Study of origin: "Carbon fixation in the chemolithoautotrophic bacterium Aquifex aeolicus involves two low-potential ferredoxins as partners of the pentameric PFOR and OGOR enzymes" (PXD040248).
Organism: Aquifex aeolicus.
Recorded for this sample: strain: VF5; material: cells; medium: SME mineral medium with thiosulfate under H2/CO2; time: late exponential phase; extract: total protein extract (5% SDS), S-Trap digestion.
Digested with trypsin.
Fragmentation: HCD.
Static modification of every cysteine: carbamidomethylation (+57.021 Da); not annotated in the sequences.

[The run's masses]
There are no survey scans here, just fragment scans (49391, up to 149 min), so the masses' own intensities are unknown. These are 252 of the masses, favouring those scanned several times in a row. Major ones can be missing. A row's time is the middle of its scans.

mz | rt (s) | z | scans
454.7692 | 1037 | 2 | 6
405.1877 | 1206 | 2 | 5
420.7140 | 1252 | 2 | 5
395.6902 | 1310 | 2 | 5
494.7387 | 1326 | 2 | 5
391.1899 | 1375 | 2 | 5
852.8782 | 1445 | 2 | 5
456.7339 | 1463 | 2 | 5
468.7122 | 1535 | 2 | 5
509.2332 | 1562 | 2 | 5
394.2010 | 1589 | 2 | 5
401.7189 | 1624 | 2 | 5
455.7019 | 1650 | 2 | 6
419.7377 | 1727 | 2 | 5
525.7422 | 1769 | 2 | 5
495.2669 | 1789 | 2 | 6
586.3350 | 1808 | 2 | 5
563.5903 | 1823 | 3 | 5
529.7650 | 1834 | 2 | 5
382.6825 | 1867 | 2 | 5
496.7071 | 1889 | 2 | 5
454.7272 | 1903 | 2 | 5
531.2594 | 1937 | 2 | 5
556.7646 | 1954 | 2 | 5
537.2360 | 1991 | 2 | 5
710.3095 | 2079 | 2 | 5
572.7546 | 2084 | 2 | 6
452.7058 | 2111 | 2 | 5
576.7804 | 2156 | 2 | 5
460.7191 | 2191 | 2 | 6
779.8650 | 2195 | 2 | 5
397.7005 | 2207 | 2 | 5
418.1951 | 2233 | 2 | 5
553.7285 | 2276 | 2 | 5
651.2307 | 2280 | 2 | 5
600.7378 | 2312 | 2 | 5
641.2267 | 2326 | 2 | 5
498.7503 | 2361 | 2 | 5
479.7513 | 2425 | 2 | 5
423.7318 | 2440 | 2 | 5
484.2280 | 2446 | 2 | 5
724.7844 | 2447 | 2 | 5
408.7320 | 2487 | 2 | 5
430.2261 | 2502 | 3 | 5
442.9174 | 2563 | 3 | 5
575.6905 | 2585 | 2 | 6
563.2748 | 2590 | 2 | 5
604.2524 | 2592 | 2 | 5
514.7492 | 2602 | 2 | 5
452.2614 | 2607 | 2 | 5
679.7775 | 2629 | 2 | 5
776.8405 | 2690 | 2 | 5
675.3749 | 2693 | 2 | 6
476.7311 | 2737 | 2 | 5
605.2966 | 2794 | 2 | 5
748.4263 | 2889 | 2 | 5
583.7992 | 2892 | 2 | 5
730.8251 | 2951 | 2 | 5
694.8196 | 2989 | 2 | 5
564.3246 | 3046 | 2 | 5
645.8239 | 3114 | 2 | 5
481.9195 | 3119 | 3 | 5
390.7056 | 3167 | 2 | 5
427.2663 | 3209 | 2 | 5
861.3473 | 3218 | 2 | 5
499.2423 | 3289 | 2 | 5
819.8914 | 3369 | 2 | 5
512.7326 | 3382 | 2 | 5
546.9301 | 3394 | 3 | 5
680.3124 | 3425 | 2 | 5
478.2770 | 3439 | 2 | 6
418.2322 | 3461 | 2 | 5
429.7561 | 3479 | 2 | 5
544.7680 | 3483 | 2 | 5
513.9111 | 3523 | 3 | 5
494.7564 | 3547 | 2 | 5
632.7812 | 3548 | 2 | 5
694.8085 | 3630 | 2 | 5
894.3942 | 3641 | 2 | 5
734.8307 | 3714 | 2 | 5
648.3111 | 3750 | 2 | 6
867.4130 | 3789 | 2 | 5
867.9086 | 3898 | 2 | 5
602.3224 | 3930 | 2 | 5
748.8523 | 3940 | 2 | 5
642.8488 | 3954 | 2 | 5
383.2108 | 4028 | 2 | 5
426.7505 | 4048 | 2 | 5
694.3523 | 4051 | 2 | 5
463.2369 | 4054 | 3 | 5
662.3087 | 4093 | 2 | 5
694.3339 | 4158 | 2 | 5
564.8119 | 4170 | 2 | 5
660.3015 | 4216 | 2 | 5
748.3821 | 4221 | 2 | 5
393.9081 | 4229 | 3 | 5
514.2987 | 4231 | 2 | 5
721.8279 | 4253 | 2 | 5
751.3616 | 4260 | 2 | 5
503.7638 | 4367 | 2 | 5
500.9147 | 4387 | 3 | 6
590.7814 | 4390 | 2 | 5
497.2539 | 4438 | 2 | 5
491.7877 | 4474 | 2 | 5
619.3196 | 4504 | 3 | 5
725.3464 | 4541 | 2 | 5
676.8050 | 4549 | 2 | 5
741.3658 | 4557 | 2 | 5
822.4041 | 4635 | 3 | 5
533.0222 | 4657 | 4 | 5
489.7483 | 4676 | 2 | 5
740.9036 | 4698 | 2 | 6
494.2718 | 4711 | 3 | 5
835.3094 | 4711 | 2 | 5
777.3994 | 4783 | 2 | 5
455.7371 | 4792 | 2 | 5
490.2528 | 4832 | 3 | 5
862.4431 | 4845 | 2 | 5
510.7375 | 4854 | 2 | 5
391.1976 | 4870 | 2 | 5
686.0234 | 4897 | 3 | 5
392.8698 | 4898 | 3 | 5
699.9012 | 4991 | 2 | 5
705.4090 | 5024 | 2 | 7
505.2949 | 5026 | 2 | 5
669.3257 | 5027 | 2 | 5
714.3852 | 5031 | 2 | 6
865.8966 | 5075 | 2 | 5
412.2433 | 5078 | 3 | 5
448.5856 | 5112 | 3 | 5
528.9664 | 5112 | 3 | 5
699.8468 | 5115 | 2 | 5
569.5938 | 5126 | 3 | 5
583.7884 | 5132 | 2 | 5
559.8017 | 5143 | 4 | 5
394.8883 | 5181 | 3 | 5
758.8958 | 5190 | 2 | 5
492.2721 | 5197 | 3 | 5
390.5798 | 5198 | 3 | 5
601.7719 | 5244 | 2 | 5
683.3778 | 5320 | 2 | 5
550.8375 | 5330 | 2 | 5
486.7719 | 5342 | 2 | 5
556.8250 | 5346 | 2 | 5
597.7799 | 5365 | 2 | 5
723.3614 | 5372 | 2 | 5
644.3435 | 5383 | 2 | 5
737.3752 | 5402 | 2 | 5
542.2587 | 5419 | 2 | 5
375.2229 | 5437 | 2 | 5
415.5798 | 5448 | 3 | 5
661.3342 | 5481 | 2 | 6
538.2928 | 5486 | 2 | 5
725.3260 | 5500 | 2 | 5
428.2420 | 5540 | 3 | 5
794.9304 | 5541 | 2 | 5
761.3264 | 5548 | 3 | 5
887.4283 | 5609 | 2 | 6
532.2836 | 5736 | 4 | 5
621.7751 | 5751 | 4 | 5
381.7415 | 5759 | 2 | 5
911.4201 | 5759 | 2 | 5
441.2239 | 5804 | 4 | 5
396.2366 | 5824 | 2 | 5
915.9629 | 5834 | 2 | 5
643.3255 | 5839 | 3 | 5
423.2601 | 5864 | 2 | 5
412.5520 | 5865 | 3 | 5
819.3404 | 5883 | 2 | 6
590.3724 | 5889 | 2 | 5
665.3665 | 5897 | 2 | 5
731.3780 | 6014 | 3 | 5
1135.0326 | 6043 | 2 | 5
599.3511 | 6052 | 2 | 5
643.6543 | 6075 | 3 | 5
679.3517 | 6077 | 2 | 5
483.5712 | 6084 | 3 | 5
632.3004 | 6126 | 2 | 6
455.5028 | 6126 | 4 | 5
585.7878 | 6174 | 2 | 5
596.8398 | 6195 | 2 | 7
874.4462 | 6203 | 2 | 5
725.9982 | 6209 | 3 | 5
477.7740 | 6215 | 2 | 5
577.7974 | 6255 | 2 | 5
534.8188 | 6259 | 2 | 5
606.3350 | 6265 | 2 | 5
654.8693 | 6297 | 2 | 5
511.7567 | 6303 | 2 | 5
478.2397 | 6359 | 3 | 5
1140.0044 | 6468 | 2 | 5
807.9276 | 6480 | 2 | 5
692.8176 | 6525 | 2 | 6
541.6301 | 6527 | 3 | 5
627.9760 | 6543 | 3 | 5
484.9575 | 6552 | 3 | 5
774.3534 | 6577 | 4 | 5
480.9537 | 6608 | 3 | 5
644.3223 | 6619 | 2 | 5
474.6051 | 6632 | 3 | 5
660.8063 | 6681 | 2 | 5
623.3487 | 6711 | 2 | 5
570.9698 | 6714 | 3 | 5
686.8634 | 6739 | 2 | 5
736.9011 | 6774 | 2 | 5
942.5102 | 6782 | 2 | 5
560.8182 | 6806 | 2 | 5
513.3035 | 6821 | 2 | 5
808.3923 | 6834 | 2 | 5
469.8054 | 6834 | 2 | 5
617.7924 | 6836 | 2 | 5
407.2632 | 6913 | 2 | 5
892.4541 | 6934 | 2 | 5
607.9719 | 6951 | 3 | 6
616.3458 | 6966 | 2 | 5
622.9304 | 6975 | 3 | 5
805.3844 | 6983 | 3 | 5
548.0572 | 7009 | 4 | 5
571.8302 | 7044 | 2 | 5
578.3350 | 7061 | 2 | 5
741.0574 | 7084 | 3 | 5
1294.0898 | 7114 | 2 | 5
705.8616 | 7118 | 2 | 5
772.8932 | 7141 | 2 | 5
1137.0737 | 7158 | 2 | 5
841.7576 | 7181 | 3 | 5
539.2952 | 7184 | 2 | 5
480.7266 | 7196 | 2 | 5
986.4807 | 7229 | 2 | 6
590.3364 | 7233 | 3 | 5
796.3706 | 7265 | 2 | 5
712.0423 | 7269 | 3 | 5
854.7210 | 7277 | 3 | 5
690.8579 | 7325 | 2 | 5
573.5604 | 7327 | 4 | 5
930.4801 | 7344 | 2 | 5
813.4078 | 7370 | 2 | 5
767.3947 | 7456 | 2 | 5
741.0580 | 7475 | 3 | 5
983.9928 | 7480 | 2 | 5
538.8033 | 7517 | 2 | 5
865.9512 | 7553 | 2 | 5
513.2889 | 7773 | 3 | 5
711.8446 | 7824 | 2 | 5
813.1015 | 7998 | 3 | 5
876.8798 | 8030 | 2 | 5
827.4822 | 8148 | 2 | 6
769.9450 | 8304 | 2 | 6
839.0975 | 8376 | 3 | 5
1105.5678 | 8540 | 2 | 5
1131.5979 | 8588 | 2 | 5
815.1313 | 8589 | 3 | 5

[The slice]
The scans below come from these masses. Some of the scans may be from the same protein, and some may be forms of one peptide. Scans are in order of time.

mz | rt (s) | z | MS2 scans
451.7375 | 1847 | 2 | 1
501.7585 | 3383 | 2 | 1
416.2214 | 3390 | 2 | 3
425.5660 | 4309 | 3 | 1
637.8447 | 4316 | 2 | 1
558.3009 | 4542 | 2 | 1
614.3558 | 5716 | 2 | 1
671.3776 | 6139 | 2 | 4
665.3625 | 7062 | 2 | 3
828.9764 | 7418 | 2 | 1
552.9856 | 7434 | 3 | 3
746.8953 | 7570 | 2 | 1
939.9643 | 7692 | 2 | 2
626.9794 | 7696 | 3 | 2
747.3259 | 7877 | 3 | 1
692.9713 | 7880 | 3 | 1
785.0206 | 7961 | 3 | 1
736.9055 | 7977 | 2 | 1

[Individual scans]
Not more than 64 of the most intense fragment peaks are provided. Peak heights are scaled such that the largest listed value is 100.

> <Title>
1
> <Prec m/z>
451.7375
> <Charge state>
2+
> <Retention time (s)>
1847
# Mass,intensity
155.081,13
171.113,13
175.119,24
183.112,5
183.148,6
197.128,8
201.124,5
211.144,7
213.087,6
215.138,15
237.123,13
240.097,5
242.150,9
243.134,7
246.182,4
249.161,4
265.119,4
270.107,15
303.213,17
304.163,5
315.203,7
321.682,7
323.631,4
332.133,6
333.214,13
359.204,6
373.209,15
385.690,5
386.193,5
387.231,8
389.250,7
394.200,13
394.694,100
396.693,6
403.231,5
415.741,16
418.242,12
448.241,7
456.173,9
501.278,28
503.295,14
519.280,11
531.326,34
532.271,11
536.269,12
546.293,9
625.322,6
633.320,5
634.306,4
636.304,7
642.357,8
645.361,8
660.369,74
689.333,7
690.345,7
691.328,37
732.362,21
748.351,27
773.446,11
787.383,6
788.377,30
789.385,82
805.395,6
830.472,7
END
Assignment: IGGGDGGTLR
Chance of being right: 99%
Alternative assignments: none found
Ions assigned:
- y1 +R, 175.119
- y3 +TL, 389.250
- y5 +GG, 503.295
- y8 +GGD, 732.362
- y9 +G, 789.385
- b2 +IG, 171.113
- y9-H2O^2, 386.193

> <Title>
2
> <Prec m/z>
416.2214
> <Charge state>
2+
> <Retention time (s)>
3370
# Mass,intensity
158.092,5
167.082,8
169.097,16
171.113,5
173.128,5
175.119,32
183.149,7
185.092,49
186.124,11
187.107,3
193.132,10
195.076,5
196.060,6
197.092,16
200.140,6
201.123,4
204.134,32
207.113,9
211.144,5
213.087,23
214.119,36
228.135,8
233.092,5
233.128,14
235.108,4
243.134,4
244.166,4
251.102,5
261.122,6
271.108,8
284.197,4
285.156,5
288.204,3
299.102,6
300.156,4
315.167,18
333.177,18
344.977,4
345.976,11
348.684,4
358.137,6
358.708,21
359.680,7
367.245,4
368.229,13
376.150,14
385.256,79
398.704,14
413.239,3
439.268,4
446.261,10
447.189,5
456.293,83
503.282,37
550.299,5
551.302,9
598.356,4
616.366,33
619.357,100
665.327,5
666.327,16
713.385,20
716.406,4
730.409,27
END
Assignment: DPYAPIR
Chance of being right: 99%
Alternative assignments: none found
Ions assigned:
- y1 +R, 175.119
- y2 +I, 288.204
- y3 +P, 385.256
- y4 +A, 456.293
- y5 +Y, 619.357
- y6 +P, 716.406
- y6^2, 358.708
- b2 +DP, 213.087
- b3 +Y, 376.150
- b4 +A, 447.189
- y1-NH3, 158.092
- y3-H2O, 367.245
- y3-NH3, 368.229
- y4-NH3, 439.268
- b2-H2O, 195.076
- b3-H2O, 358.137
- a2, 185.092
- int AP, 169.097
- int PI-CO, 183.149
- int YA-CO, 207.113
- int PI, 211.144
- int PY-CO, 233.128
- int YA, 235.108
- int PY, 261.122
Likely also present: VNLGLEGK/2 at m/z 415.24, with y2 204.134, b2 214.119, y3 333.177, y4 446.261, y5 503.282, y6 616.366, y7 730.409

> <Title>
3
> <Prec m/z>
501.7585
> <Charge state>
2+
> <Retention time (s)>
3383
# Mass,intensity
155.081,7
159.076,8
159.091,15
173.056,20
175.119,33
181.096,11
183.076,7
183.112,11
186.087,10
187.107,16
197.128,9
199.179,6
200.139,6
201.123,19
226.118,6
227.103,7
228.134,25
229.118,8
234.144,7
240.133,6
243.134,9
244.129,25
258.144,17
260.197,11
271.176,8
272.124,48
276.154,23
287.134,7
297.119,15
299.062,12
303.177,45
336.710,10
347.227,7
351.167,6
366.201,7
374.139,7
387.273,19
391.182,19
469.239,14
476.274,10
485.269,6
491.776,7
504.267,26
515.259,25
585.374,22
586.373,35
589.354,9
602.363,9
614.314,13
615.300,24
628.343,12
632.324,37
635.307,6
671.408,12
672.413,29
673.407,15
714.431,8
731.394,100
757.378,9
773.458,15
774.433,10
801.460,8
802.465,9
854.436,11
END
Assignment: DGVVQLDEK
Chance of being right: 99%
Alternative assignments: none found
Ions assigned:
- y2 +EK, 276.154
- y3 +D, 391.182
- y4 +L, 504.267
- y5 +Q, 632.324
- y6 +V, 731.394
- y6^2, 366.201
- b2 +DG, 173.056
- b3 +V, 272.124
- y2-H2O, 258.144
- y5-H2O, 614.314
- y5-NH3, 615.300
- a3, 244.129

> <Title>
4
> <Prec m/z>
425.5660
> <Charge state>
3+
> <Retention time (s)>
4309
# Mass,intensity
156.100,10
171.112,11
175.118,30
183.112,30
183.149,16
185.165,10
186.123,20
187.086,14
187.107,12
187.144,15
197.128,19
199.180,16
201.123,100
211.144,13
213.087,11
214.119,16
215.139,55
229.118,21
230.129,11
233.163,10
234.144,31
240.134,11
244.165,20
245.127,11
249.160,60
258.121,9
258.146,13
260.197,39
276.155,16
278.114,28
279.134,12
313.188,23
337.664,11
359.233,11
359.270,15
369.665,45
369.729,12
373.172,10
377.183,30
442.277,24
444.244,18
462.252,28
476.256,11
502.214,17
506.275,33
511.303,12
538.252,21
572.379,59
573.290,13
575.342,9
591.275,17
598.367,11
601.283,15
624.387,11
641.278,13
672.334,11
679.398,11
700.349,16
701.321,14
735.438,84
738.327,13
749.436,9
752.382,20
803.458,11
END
Assignment: DIDKEVIEVSK
Chance of being right: 85%
Alternative assignments: none found
Ions assigned:
- y2 +SK, 234.144
- y4 +EV, 462.252
- y5 +I, 575.342
- y7 +EV, 803.458
- b2 +DI, 229.118
- b5 +DKE, 601.283
- b6 +V, 700.349
- y4-H2O, 444.244
- a2, 201.123
- a5, 573.290

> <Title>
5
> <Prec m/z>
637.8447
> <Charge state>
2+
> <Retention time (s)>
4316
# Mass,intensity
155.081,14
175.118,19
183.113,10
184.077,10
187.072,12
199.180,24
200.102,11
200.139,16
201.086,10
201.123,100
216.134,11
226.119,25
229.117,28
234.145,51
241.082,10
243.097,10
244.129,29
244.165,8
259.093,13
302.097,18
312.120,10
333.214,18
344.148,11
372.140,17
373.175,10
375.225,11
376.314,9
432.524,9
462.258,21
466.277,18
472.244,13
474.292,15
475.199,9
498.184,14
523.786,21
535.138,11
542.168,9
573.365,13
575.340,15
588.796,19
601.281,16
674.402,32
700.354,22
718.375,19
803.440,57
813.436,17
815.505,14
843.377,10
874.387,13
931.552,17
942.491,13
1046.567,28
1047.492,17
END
The same neutral mass as scan 4, at another charge and at about the same time. The peaks in common include that scan's b2, b5, b6, y2, y4, y5 and y7.
Assignment: DIDKEVIEVSK
Chance of being right: 99%
Alternative assignments: none found
Ions assigned:
- y2 +SK, 234.145
- y3 +V, 333.214
- y4 +E, 462.258
- y5 +I, 575.340
- y6 +V, 674.402
- y7 +E, 803.440
- y8 +K, 931.552
- y8^2, 466.277
- y9 +D, 1046.567
- y9^2, 523.786
- b2 +DI, 229.117
- b3 +D, 344.148
- b4 +K, 472.244
- b5 +E, 601.281
- b6 +V, 700.354
- b7 +I, 813.436
- b8 +E, 942.491
- y2-H2O, 216.134
- a2, 201.123
- int DK, 244.129

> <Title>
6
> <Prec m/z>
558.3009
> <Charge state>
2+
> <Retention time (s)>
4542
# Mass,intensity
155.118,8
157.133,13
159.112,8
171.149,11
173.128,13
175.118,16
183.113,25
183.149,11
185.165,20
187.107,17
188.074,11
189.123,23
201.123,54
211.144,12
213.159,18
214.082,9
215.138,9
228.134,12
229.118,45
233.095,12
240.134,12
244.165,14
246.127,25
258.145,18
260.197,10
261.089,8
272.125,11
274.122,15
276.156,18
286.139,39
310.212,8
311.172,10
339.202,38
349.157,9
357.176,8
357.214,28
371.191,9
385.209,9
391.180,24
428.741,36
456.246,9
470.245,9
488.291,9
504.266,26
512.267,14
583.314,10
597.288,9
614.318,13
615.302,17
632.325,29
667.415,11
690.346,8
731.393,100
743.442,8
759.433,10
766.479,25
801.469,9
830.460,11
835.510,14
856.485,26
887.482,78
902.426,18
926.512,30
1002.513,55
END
Relative to scan 3, this peptide measures about 113.08 Da heavier. Shared peaks include scan 3's y2, y3, y4, y5 and y6. Shifted by that mass: scan 3's b2 to 286.139 (b3 here), b3 to 385.209 (b4 here).
Assignment: LDGVVQLDEK
Chance of being right: 99%
Alternative assignments: none found
Ions assigned:
- y2 +EK, 276.156
- y3 +D, 391.180
- y4 +L, 504.266
- y5 +Q, 632.325
- y6 +V, 731.393
- y7 +V, 830.460
- y8 +G, 887.482
- y9 +D, 1002.513
- b2 +LD, 229.118
- b3 +G, 286.139
- b4 +V, 385.209
- y5-H2O, 614.318
- y5-NH3, 615.302
- a2, 201.123
- a3, 258.145
- a4, 357.214
- int VQ, 228.134
- int DGV, 272.125
- int QLD, 357.176
- int DGVV, 371.191
- int VQLD, 456.246

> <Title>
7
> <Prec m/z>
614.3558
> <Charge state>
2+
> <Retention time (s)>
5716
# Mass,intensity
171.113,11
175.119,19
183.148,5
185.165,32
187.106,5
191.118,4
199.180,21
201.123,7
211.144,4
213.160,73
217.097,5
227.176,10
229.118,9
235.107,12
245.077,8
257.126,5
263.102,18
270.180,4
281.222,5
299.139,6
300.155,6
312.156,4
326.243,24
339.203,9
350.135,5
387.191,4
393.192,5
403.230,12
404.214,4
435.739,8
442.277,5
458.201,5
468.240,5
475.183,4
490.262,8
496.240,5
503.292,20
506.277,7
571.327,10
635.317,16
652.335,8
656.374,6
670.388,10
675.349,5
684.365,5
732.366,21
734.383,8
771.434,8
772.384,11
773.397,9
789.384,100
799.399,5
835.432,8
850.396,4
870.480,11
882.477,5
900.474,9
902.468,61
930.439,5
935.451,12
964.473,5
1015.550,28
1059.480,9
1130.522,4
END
Relative to scan 1, this peptide measures about 325.24 Da heavier. Recurring here: scan 1's y1, y5, y8 and y9.
Assignment: VLIIGGGDGGTLR
Chance of being right: 99%
Alternative assignments: none found
Ions assigned:
- y1 +R, 175.119
- y5, 503.292
- y7 +GD, 675.349
- y8 +G, 732.366
- y9 +G, 789.384
- y10 +I, 902.468
- y11 +I, 1015.550
- b2 +VL, 213.160
- b3 +I, 326.243
- a2, 185.165
- int IG, 171.113
- int LI-CO, 199.180
- int LI, 227.176

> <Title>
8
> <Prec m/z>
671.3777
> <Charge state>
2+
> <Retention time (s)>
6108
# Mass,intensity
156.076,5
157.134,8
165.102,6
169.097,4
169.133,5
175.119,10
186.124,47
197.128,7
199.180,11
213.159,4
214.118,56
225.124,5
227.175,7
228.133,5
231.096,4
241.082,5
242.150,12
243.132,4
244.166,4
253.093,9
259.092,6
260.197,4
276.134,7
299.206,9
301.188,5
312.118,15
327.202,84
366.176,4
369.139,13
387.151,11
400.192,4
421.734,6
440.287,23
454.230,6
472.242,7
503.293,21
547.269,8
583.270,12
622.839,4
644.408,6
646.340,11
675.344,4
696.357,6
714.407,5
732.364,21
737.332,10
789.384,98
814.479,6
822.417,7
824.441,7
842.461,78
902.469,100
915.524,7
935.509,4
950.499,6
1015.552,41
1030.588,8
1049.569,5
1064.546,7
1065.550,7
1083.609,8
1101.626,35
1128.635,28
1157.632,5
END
Relative to scan 7, this peptide measures about 114.04 Da heavier. Recurring here: scan 7's y1, y5, y7, y8, y9, y10 and y11. Moved by the same mass: that scan's b2 to 327.202 (b3 here), b3 to 440.287 (b4 here).
Assignment: NVLIIGGGDGGTLR
Chance of being right: 99%
Alternative assignments: none found
Ions assigned:
- y1 +R, 175.119
- y5, 503.293
- y7 +GD, 675.344
- y8 +G, 732.364
- y9 +G, 789.384
- y10 +I, 902.469
- y11 +I, 1015.552
- y12 +L, 1128.635
- b2 +NV, 214.118
- b3 +L, 327.202
- b4 +I, 440.287
- a2, 186.124
- a3, 299.206
- int LI-CO, 199.180
- int VL, 213.159
- int LI, 227.175
- int IGG, 228.133

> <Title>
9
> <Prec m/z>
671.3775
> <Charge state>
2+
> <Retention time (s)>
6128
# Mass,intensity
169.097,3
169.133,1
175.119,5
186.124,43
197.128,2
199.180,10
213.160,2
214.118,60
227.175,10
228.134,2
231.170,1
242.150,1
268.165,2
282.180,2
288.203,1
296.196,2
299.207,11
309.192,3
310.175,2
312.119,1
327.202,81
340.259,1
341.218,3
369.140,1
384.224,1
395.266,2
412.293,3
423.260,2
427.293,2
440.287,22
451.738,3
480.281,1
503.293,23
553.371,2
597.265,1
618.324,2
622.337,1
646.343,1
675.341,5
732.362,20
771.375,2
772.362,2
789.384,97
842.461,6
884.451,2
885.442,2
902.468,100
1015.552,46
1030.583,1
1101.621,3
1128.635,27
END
Same precursor as scan 8 and at about the same time. The peaks in common include that scan's y1, y5, y7, y8, y9, y10, y11 and y12.
Assignment: NVLIIGGGDGGTLR
Chance of being right: 99%
Alternative assignments: none found
Ions assigned:
- y1 +R, 175.119
- y2 +L, 288.203
- y5 +GGT, 503.293
- y6 +D, 618.324
- y7 +G, 675.341
- y8 +G, 732.362
- y9 +G, 789.384
- y10 +I, 902.468
- y10^2, 451.738
- y11 +I, 1015.552
- y12 +L, 1128.635
- b2 +NV, 214.118
- b3 +L, 327.202
- b4 +I, 440.287
- b5 +I, 553.371
- y9-H2O, 771.375
- y9-NH3, 772.362
- y10-H2O, 884.451
- y10-NH3, 885.442
- b3-H2O, 309.192
- b3-NH3, 310.175
- b4-NH3, 423.260
- a2, 186.124
- a3, 299.207
- a4, 412.293
- int LI-CO, 199.180
- int VL, 213.160
- int LI, 227.175
- int IGG, 228.134
- int LII, 340.259
- int IIGG, 341.218

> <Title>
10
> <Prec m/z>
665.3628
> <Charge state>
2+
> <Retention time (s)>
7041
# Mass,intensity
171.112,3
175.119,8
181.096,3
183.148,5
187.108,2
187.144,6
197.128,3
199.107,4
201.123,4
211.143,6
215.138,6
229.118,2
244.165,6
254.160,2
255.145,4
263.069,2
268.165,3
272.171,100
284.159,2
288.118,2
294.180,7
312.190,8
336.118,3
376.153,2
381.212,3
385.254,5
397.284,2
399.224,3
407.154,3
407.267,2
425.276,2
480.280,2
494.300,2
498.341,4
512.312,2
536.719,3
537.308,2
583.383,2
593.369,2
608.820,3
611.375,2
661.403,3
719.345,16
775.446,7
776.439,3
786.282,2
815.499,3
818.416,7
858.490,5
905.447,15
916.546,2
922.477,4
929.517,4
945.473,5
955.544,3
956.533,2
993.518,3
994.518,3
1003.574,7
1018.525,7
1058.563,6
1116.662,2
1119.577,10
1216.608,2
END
Assignment: LPTLSVGFQDPR
Chance of being right: 99%
Alternative assignments: none found
Ions assigned:
- y1 +R, 175.119
- y2 +P, 272.171
- y6, 719.345
- y7 +V, 818.416
- y8 +S, 905.447
- y9 +L, 1018.525
- y10 +T, 1119.577
- y11^2 +P, 608.820
- b2 +LP, 211.143
- b3 +T, 312.190
- b4 +L, 425.276
- b5 +S, 512.312
- b6 +V, 611.375
- y2-H2O, 254.160
- y2-NH3, 255.145
- b3-H2O, 294.180
- b4-H2O, 407.267
- b5-H2O, 494.300
- b6-H2O, 593.369
- a2, 183.148
- a4, 397.284
- a6, 583.383
- int PT-CO, 171.112
- int PT-H2O, 181.096
- int SV, 187.108
- int TL-CO, 187.144
- int TL-H2O, 197.128
- int PT, 199.107
- int LS, 201.123
- int TL, 215.138
- int PTLS, 399.224

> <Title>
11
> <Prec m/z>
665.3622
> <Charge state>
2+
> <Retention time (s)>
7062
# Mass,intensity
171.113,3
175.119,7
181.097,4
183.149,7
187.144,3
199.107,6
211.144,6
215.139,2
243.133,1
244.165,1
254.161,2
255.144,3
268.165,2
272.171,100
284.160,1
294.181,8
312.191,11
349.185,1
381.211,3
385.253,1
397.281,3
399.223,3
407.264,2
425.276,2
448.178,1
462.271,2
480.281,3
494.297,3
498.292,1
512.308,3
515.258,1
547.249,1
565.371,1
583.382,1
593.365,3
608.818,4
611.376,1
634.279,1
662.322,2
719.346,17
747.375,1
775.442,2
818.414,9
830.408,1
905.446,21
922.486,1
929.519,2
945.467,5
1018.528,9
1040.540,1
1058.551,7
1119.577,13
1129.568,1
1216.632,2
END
Same precursor as scan 10 and at about the same time. Recurring here: that scan's y1, y2, y6, y7, y8, y9, y10 and y11^2.
Assignment: LPTLSVGFQDPR
Chance of being right: 99%
Alternative assignments: none found
Ions assigned:
- y1 +R, 175.119
- y2 +P, 272.171
- y4 +QD, 515.258
- y5 +F, 662.322
- y6 +G, 719.346
- y7 +V, 818.414
- y8 +S, 905.446
- y9 +L, 1018.528
- y10 +T, 1119.577
- y11 +P, 1216.632
- y11^2, 608.818
- b2 +LP, 211.144
- b3 +T, 312.191
- b4 +L, 425.276
- b5 +S, 512.308
- b6 +V, 611.376
- b10, 1058.551
- y2-H2O, 254.161
- y2-NH3, 255.144
- b3-H2O, 294.181
- b4-H2O, 407.264
- b5-H2O, 494.297
- b6-H2O, 593.365
- b10-H2O, 1040.540
- a2, 183.149
- a4, 397.281
- a6, 583.382
- int PT-CO, 171.113
- int PT-H2O, 181.097
- int TL-CO, 187.144
- int PT, 199.107
- int TL, 215.139
- int PTLS, 399.223
- int GFQD, 448.178
- int PTLSV, 498.292

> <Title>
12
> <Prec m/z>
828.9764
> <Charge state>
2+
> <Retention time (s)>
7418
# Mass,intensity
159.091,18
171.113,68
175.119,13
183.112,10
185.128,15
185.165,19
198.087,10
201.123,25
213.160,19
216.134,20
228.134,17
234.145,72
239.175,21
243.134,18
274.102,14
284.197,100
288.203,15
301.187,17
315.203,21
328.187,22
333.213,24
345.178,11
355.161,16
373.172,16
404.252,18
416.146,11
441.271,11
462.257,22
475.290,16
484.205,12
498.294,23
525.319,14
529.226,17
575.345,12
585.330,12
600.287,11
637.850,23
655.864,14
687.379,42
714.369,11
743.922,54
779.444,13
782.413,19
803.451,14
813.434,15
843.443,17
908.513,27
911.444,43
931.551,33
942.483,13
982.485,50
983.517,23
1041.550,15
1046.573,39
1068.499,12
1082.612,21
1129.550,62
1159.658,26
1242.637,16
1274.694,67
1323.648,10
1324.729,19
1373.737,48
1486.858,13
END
Relative to scan 4, the neutral mass is about 382.26 Da heavier. The peaks in common include that scan's y2, y4, y5 and y7. Moved by the same mass: scan 4's b6 to 1082.612 (b10 here).
Assignment: AVLVDIDKEVIEVSK
Chance of being right: 99%
Alternative assignments: none found
Ions assigned:
- y2 +SK, 234.145
- y3 +V, 333.213
- y4 +E, 462.257
- y5 +I, 575.345
- y7 +EV, 803.451
- y8 +K, 931.551
- y9 +D, 1046.573
- y10 +I, 1159.658
- y11 +D, 1274.694
- y11^2, 637.850
- y12 +V, 1373.737
- y12^2, 687.379
- y13^2 +L, 743.922
- b2 +AV, 171.113
- b3 +L, 284.197
- b5 +VD, 498.294
- b10, 1082.612
- b12 +IE, 1324.729
- y2-H2O, 216.134
- y3-H2O, 315.203
- int VL-CO, 185.165
- int VL, 213.160
- int IE, 243.134
- int LVD, 328.187
- int DKE-H2O, 355.161
- int DKE, 373.172
- int LVDI, 441.271

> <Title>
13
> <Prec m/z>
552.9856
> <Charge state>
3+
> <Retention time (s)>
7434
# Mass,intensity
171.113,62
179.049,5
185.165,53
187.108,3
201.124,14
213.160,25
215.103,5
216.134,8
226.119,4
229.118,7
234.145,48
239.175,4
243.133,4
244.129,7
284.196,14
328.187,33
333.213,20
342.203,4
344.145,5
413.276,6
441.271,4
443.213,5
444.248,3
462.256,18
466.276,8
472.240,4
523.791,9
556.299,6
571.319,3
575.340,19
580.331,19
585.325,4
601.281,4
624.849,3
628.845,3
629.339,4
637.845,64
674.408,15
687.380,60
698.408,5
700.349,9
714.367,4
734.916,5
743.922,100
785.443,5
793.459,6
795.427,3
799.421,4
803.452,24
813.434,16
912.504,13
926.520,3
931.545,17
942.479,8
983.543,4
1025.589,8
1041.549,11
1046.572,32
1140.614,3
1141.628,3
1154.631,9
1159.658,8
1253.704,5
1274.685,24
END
Same neutral mass as scan 12, in a different charge state and at about the same time. Recurring here: scan 12's y7, y8, y9, y10, y11, y11^2, y12^2 and y13^2.
Assignment: AVLVDIDKEVIEVSK
Chance of being right: 99%
Alternative assignments: none found
Ions assigned:
- y2 +SK, 234.145
- y3 +V, 333.213
- y4 +E, 462.256
- y5 +I, 575.340
- y6 +V, 674.408
- y7 +E, 803.452
- y8 +K, 931.545
- y8^2, 466.276
- y9 +D, 1046.572
- y9^2, 523.791
- y10 +I, 1159.658
- y10^2, 580.331
- y11 +D, 1274.685
- y11^2, 637.845
- y12^2 +V, 687.380
- y13^2 +L, 743.922
- y14^2 +V, 793.459
- b2 +AV, 171.113
- b3 +L, 284.196
- b9, 983.543
- y2-H2O, 216.134
- y4-H2O, 444.248
- y7-H2O, 785.443
- y11-H2O^2, 628.845
- y13-H2O^2, 734.916
- int VL-CO, 185.165
- int VS, 187.108
- int DI-CO, 201.124
- int VL, 213.160
- int VD, 215.103
- int DI, 229.118
- int IE, 243.133
- int DK, 244.129
- int LVD, 328.187
- int EVI, 342.203
- int DID, 344.145
- int LVDI, 441.271
- int VDID, 443.213
- int DIDK, 472.240

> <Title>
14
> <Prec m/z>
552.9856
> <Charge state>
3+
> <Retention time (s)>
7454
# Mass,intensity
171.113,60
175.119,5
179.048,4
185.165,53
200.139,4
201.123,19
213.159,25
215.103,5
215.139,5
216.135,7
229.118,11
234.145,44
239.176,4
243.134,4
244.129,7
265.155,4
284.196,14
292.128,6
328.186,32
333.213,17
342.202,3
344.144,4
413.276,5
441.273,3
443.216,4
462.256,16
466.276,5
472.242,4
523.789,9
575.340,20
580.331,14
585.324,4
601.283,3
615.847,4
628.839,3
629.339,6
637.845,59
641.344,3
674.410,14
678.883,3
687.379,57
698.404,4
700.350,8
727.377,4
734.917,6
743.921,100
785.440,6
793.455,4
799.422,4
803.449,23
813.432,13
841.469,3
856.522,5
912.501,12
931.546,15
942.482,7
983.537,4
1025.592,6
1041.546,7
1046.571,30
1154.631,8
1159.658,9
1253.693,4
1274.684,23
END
The same precursor as scan 13 and at about the same time. Shared peaks include that scan's y9^2, y10, y10^2, y11, y11^2, y12^2, y13^2 and y14^2.
Assignment: AVLVDIDKEVIEVSK
Chance of being right: 99%
Alternative assignments: none found
Ions assigned:
- y2 +SK, 234.145
- y3 +V, 333.213
- y4 +E, 462.256
- y5 +I, 575.340
- y6 +V, 674.410
- y7 +E, 803.449
- y8 +K, 931.546
- y8^2, 466.276
- y9 +D, 1046.571
- y9^2, 523.789
- y10 +I, 1159.658
- y10^2, 580.331
- y11 +D, 1274.684
- y11^2, 637.845
- y12^2 +V, 687.379
- y13^2 +L, 743.921
- y14^2 +V, 793.455
- b2 +AV, 171.113
- b3 +L, 284.196
- b9, 983.537
- y2-H2O, 216.135
- y7-H2O, 785.440
- y11-H2O^2, 628.839
- y13-H2O^2, 734.917
- int VL-CO, 185.165
- int DI-CO, 201.123
- int VL, 213.159
- int VD, 215.103
- int IE-CO, 215.139
- int DI, 229.118
- int IE, 243.134
- int DK, 244.129
- int LVD, 328.186
- int EVI, 342.202
- int DID, 344.144
- int LVDI, 441.273
- int VDID, 443.216
- int DIDK, 472.242

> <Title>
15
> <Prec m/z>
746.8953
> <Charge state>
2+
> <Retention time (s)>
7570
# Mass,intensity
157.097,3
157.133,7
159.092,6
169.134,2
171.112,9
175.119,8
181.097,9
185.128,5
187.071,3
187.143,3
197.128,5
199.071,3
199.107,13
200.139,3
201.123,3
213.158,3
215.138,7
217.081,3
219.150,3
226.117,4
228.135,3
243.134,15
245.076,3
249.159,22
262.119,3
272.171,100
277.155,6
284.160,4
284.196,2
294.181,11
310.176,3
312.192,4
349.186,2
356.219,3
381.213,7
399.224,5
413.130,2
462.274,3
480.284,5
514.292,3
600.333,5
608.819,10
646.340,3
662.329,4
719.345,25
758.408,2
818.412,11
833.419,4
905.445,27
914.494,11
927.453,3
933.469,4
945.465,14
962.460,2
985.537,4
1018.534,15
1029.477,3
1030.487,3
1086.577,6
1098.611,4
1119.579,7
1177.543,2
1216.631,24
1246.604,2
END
Compared with scan 10, the neutral mass is about 163.07 Da heavier. Recurring here: that scan's y1, y2, y6, y7, y8, y9, y10 and y11^2.
Assignment: YLPTLSVGFQDPR
Chance of being right: 99%
Alternative assignments: none found
Ions assigned:
- y1 +R, 175.119
- y2 +P, 272.171
- y5 +FQD, 662.329
- y6 +G, 719.345
- y7 +V, 818.412
- y8 +S, 905.445
- y9 +L, 1018.534
- y10 +T, 1119.579
- y11 +P, 1216.631
- y11^2, 608.819
- b2 +YL, 277.155
- a2, 249.159
- int VG, 157.097
- int PT-CO, 171.112
- int PT-H2O, 181.097
- int TL-CO, 187.143
- int TL-H2O, 197.128
- int PT, 199.107
- int LS, 201.123
- int TL, 215.138
- int LPT-H2O, 294.181
- int LPT, 312.192
- int PTLS, 399.224

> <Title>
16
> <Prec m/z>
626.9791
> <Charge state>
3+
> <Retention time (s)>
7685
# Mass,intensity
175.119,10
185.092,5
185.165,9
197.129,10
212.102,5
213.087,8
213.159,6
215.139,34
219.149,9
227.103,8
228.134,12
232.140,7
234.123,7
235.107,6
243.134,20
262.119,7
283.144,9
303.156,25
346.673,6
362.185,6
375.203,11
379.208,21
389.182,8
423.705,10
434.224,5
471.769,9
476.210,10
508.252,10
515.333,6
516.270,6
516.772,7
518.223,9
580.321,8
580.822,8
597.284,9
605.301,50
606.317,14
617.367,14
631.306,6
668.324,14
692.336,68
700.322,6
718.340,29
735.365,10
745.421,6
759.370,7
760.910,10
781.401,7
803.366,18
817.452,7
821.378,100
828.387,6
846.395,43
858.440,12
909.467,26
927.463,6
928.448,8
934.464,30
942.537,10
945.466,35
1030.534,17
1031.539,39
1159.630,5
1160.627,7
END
Assignment: SPYQEIQVIESPEFGR
Chance of being right: 99%
Alternative assignments: none found
Ions assigned:
- y1 +R, 175.119
- y2 +G, 232.140
- y3 +F, 379.208
- y4 +E, 508.252
- y5 +P, 605.301
- y5^2, 303.156
- y6 +S, 692.336
- y6^2, 346.673
- y7 +E, 821.378
- y8 +I, 934.464
- b2 +SP, 185.092
- b4 +YQ, 476.210
- b6 +EI, 718.340
- b7 +Q, 846.395
- b8 +V, 945.466
- y3-NH3, 362.185
- y7-H2O, 803.366
- b7-H2O, 828.387
- b8-H2O, 927.463
- b8-NH3, 928.448
- int VI-CO, 185.165
- int VI, 213.159
- int EI-CO, 215.139
- int PE, 227.103
- int QV, 228.134
- int EI, 243.134
- int PYQ, 389.182
- int PYQE, 518.223
- int PYQEI, 631.306
- int PYQEIQ, 759.370

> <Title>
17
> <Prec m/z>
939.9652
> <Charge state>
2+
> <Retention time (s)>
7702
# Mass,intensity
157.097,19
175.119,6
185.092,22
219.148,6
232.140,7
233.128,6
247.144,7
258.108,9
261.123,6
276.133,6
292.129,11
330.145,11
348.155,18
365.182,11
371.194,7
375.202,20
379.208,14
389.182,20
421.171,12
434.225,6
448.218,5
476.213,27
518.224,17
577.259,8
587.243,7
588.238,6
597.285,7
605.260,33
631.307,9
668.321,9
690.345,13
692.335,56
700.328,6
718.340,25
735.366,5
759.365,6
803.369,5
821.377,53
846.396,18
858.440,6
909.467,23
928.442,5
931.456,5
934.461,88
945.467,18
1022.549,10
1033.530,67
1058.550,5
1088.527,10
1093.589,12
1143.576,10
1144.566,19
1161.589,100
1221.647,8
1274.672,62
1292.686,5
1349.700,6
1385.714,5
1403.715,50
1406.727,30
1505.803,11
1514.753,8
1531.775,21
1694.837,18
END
The same neutral mass as scan 16, in a different charge state and at about the same time. The peaks in common include scan 16's b7, b8, y1, y2, y3, y6, y7 and y8.
Assignment: SPYQEIQVIESPEFGR
Chance of being right: 99%
Alternative assignments: none found
Ions assigned:
- y1 +R, 175.119
- y2 +G, 232.140
- y3 +F, 379.208
- y6 +SPE, 692.335
- y7 +E, 821.377
- y8 +I, 934.461
- y9 +V, 1033.530
- y10 +Q, 1161.589
- y11 +I, 1274.672
- y12 +E, 1403.715
- y13 +Q, 1531.775
- y14 +Y, 1694.837
- b2 +SP, 185.092
- b3 +Y, 348.155
- b4 +Q, 476.213
- b5 +E, 605.260
- b6 +I, 718.340
- b7 +Q, 846.396
- b8 +V, 945.467
- b9 +I, 1058.550
- y7-H2O, 803.369
- y10-H2O, 1143.576
- y10-NH3, 1144.566
- y12-H2O, 1385.714
- y13-NH3, 1514.753
- b3-H2O, 330.145
- b5-H2O, 587.243
- b6-H2O, 700.328
- b8-NH3, 928.442
- a2, 157.097
- a4, 448.218
- a5, 577.259
- a6, 690.345
- precursor-NH3^2, 931.456
- int PY-CO, 233.128
- int QE, 258.108
- int PY, 261.123
- int YQ, 292.129
- int QEI, 371.194
- int PYQ, 389.182
- int YQE, 421.171
- int PYQE, 518.224
- int PYQEI, 631.307
- int PYQEIQ, 759.365

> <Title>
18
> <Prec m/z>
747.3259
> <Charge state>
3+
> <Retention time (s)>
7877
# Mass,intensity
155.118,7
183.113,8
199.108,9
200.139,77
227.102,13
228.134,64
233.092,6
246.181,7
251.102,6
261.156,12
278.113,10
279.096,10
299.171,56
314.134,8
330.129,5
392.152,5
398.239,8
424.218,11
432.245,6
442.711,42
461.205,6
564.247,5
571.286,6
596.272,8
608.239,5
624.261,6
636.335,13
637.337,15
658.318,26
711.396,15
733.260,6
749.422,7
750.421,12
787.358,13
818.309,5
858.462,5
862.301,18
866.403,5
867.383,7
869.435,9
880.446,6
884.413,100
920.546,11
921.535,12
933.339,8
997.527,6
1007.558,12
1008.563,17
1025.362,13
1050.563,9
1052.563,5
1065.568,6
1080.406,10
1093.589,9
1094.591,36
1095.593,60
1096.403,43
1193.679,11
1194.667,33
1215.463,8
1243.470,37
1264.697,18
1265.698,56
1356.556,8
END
Assignment: YDADMHEYAFLPESFYNK
Chance of being right: 99%
Alternative assignments: none found
Ions assigned:
- y2 +NK, 261.156
- y3 +Y, 424.218
- y4 +F, 571.286
- y5 +S, 658.318
- y6 +E, 787.358
- y7 +P, 884.413
- y7^2, 442.711
- b2 +YD, 279.096
- b6, 733.260
- b7 +E, 862.301
- b8 +Y, 1025.362
- b9 +A, 1096.403
- b10 +F, 1243.470
- b11 +L, 1356.556
- y7-H2O, 866.403
- y7-NH3, 867.383
- a2, 251.102
- int PES, 314.134
- int PESF, 461.205
- int PESFY, 624.261

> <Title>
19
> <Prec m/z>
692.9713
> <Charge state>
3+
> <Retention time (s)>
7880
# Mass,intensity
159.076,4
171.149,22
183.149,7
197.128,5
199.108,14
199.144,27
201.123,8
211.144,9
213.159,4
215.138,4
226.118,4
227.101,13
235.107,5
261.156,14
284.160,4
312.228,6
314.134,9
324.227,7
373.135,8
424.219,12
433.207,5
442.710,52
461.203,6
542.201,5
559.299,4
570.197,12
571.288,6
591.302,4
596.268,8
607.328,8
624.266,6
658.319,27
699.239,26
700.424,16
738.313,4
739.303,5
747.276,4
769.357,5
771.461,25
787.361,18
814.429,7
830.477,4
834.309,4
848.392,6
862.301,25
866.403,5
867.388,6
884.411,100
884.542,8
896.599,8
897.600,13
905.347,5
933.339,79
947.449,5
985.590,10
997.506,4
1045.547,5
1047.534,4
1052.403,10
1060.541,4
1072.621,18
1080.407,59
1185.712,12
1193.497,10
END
Relative to scan 18, the neutral mass is about 163.06 Da lighter. The peaks in common include that scan's y2, y3, y4, y5, y6, y7 and y7^2. Moved by the same mass: that scan's b6 to 570.197 (b5 here), b7 to 699.239 (b6 here), b8 to 862.301 (b7 here), b9 to 933.339 (b8 here), b10 to 1080.407 (b9 here).
Assignment: DADMHEYAFLPESFYNK
Chance of being right: 99%
Alternative assignments: none found
Ions assigned:
- y2 +NK, 261.156
- y3 +Y, 424.219
- y4 +F, 571.288
- y5 +S, 658.319
- y6 +E, 787.361
- y7 +P, 884.411
- y7^2, 442.710
- y8 +L, 997.506
- b5, 570.197
- b6 +E, 699.239
- b7 +Y, 862.301
- b8 +A, 933.339
- b9 +F, 1080.407
- b10 +L, 1193.497
- y6-H2O, 769.357
- y7-H2O, 866.403
- y7-NH3, 867.388
- a2, 159.076
- a5, 542.201
- a7, 834.309
- a8, 905.347
- int LP-CO, 183.149
- int PE-CO, 199.108
- int LP, 211.144
- int PE, 227.101
- int YA, 235.107
- int PES, 314.134
- int PESF, 461.203
- int PESFY, 624.266
- int PESFYN, 738.313

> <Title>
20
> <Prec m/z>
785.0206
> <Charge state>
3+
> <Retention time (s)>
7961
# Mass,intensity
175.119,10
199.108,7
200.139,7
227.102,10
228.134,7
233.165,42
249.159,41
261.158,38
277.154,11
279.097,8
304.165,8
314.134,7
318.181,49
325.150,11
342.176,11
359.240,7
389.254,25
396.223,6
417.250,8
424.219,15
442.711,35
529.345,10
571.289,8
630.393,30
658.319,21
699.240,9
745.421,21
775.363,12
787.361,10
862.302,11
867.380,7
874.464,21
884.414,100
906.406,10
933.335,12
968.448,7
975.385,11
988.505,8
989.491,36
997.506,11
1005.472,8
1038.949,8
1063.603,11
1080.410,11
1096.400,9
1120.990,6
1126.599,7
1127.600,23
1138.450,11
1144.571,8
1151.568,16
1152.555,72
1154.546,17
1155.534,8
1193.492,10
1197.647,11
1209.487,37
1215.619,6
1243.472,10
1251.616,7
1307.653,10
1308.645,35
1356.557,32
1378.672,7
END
Relative to scan 18, this peptide measures about 113.08 Da heavier. Recurring here: scan 18's y2, y3, y4, y5, y6, y7 and y7^2. Shifted by that mass: that scan's b7 to 975.385 (b8 here), b8 to 1138.450 (b9 here), b9 to 1209.487 (b10 here), b10 to 1356.557 (b11 here).
Assignment: IYDADMHEYAFLPESFYNK
Chance of being right: 99%
Alternative assignments: none found
Ions assigned:
- y2 +NK, 261.158
- y3 +Y, 424.219
- y4 +F, 571.289
- y5 +S, 658.319
- y6 +E, 787.361
- y7 +P, 884.414
- y7^2, 442.711
- y8 +L, 997.506
- y9 +F, 1144.571
- y10 +A, 1215.619
- y11 +Y, 1378.672
- y17^2, 1038.949
- b2 +IY, 277.154
- b8, 975.385
- b9 +Y, 1138.450
- b10 +A, 1209.487
- b11 +F, 1356.557
- y7-NH3, 867.380
- a2, 249.159
- int PES, 314.134

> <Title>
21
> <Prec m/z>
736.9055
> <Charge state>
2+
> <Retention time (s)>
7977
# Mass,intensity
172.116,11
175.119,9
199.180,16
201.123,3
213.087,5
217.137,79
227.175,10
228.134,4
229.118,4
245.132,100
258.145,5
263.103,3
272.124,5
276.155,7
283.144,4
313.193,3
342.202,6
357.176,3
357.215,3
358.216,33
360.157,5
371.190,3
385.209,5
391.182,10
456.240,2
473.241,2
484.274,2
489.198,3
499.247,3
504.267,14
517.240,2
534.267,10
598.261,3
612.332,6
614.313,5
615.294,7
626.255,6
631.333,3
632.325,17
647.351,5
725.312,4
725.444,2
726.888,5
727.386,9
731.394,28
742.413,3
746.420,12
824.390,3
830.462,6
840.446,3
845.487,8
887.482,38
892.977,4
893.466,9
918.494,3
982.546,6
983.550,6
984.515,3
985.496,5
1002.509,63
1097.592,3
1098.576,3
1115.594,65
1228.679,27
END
Against scan 6, this peptide measures about 357.21 Da heavier. The peaks in common include that scan's y2, y3, y4, y5, y6, y7, y8 and y9. Moved by the same mass: scan 6's b4 to 742.413 (b7 here).
Assignment: MLILDGVVQLDEK
Chance of being right: 99%
Alternative assignments: none found
Ions assigned:
- y2 +EK, 276.155
- y3 +D, 391.182
- y4 +L, 504.267
- y5 +Q, 632.325
- y6 +V, 731.394
- y7 +V, 830.462
- y8 +G, 887.482
- y9 +D, 1002.509
- y10 +L, 1115.594
- y11 +I, 1228.679
- b2 +ML, 245.132
- b3 +I, 358.216
- b7, 742.413
- y2-H2O, 258.145
- y5-H2O, 614.313
- y5-NH3, 615.294
- y10-H2O, 1097.592
- y10-NH3, 1098.576
- a2, 217.137
- int LI-CO, 199.180
- int LD-CO, 201.123
- int LI, 227.175
- int VQ, 228.134
- int LD, 229.118
- int DGV, 272.124
- int ILD, 342.202
- int QLD, 357.176
- int DGVV, 371.190
- int LDGV, 385.209

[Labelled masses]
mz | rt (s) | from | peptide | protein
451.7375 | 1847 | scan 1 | IGGGDGGTLR | speE1
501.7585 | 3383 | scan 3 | DGVVQLDEK | speE1
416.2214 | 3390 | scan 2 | DPYAPIR | speE1
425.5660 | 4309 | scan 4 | DIDKEVIEVSK | speE1
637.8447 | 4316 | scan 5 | DIDKEVIEVSK | speE1
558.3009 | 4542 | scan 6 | LDGVVQLDEK | speE1
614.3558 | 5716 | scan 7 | VLIIGGGDGGTLR | speE1
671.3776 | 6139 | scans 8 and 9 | NVLIIGGGDGGTLR | speE1
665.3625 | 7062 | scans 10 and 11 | LPTLSVGFQDPR | speE1
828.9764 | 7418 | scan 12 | AVLVDIDKEVIEVSK | speE1
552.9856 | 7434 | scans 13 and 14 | AVLVDIDKEVIEVSK | speE1
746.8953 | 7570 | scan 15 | YLPTLSVGFQDPR | speE1
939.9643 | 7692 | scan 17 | SPYQEIQVIESPEFGR | speE1
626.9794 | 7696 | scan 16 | SPYQEIQVIESPEFGR | speE1
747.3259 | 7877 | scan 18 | YDADMHEYAFLPESFYNK | speE1
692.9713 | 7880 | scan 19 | DADMHEYAFLPESFYNK | speE1
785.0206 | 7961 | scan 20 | IYDADMHEYAFLPESFYNK | speE1
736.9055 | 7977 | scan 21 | MLILDGVVQLDEK | speE1

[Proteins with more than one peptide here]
- Scans 1, 2, 3, 4, 5, 6, 7, 8, 9, 10, 11, 12, 13, 14, 15, 16, 17, 18, 19, 20 and 21: 15 peptides of Polyamine aminopropyltransferase 1 (speE1, O66473). These scans cover residues 10-16, 30-58, 80-93, 104-118, 120-132 and 254-272 of its 280 residues.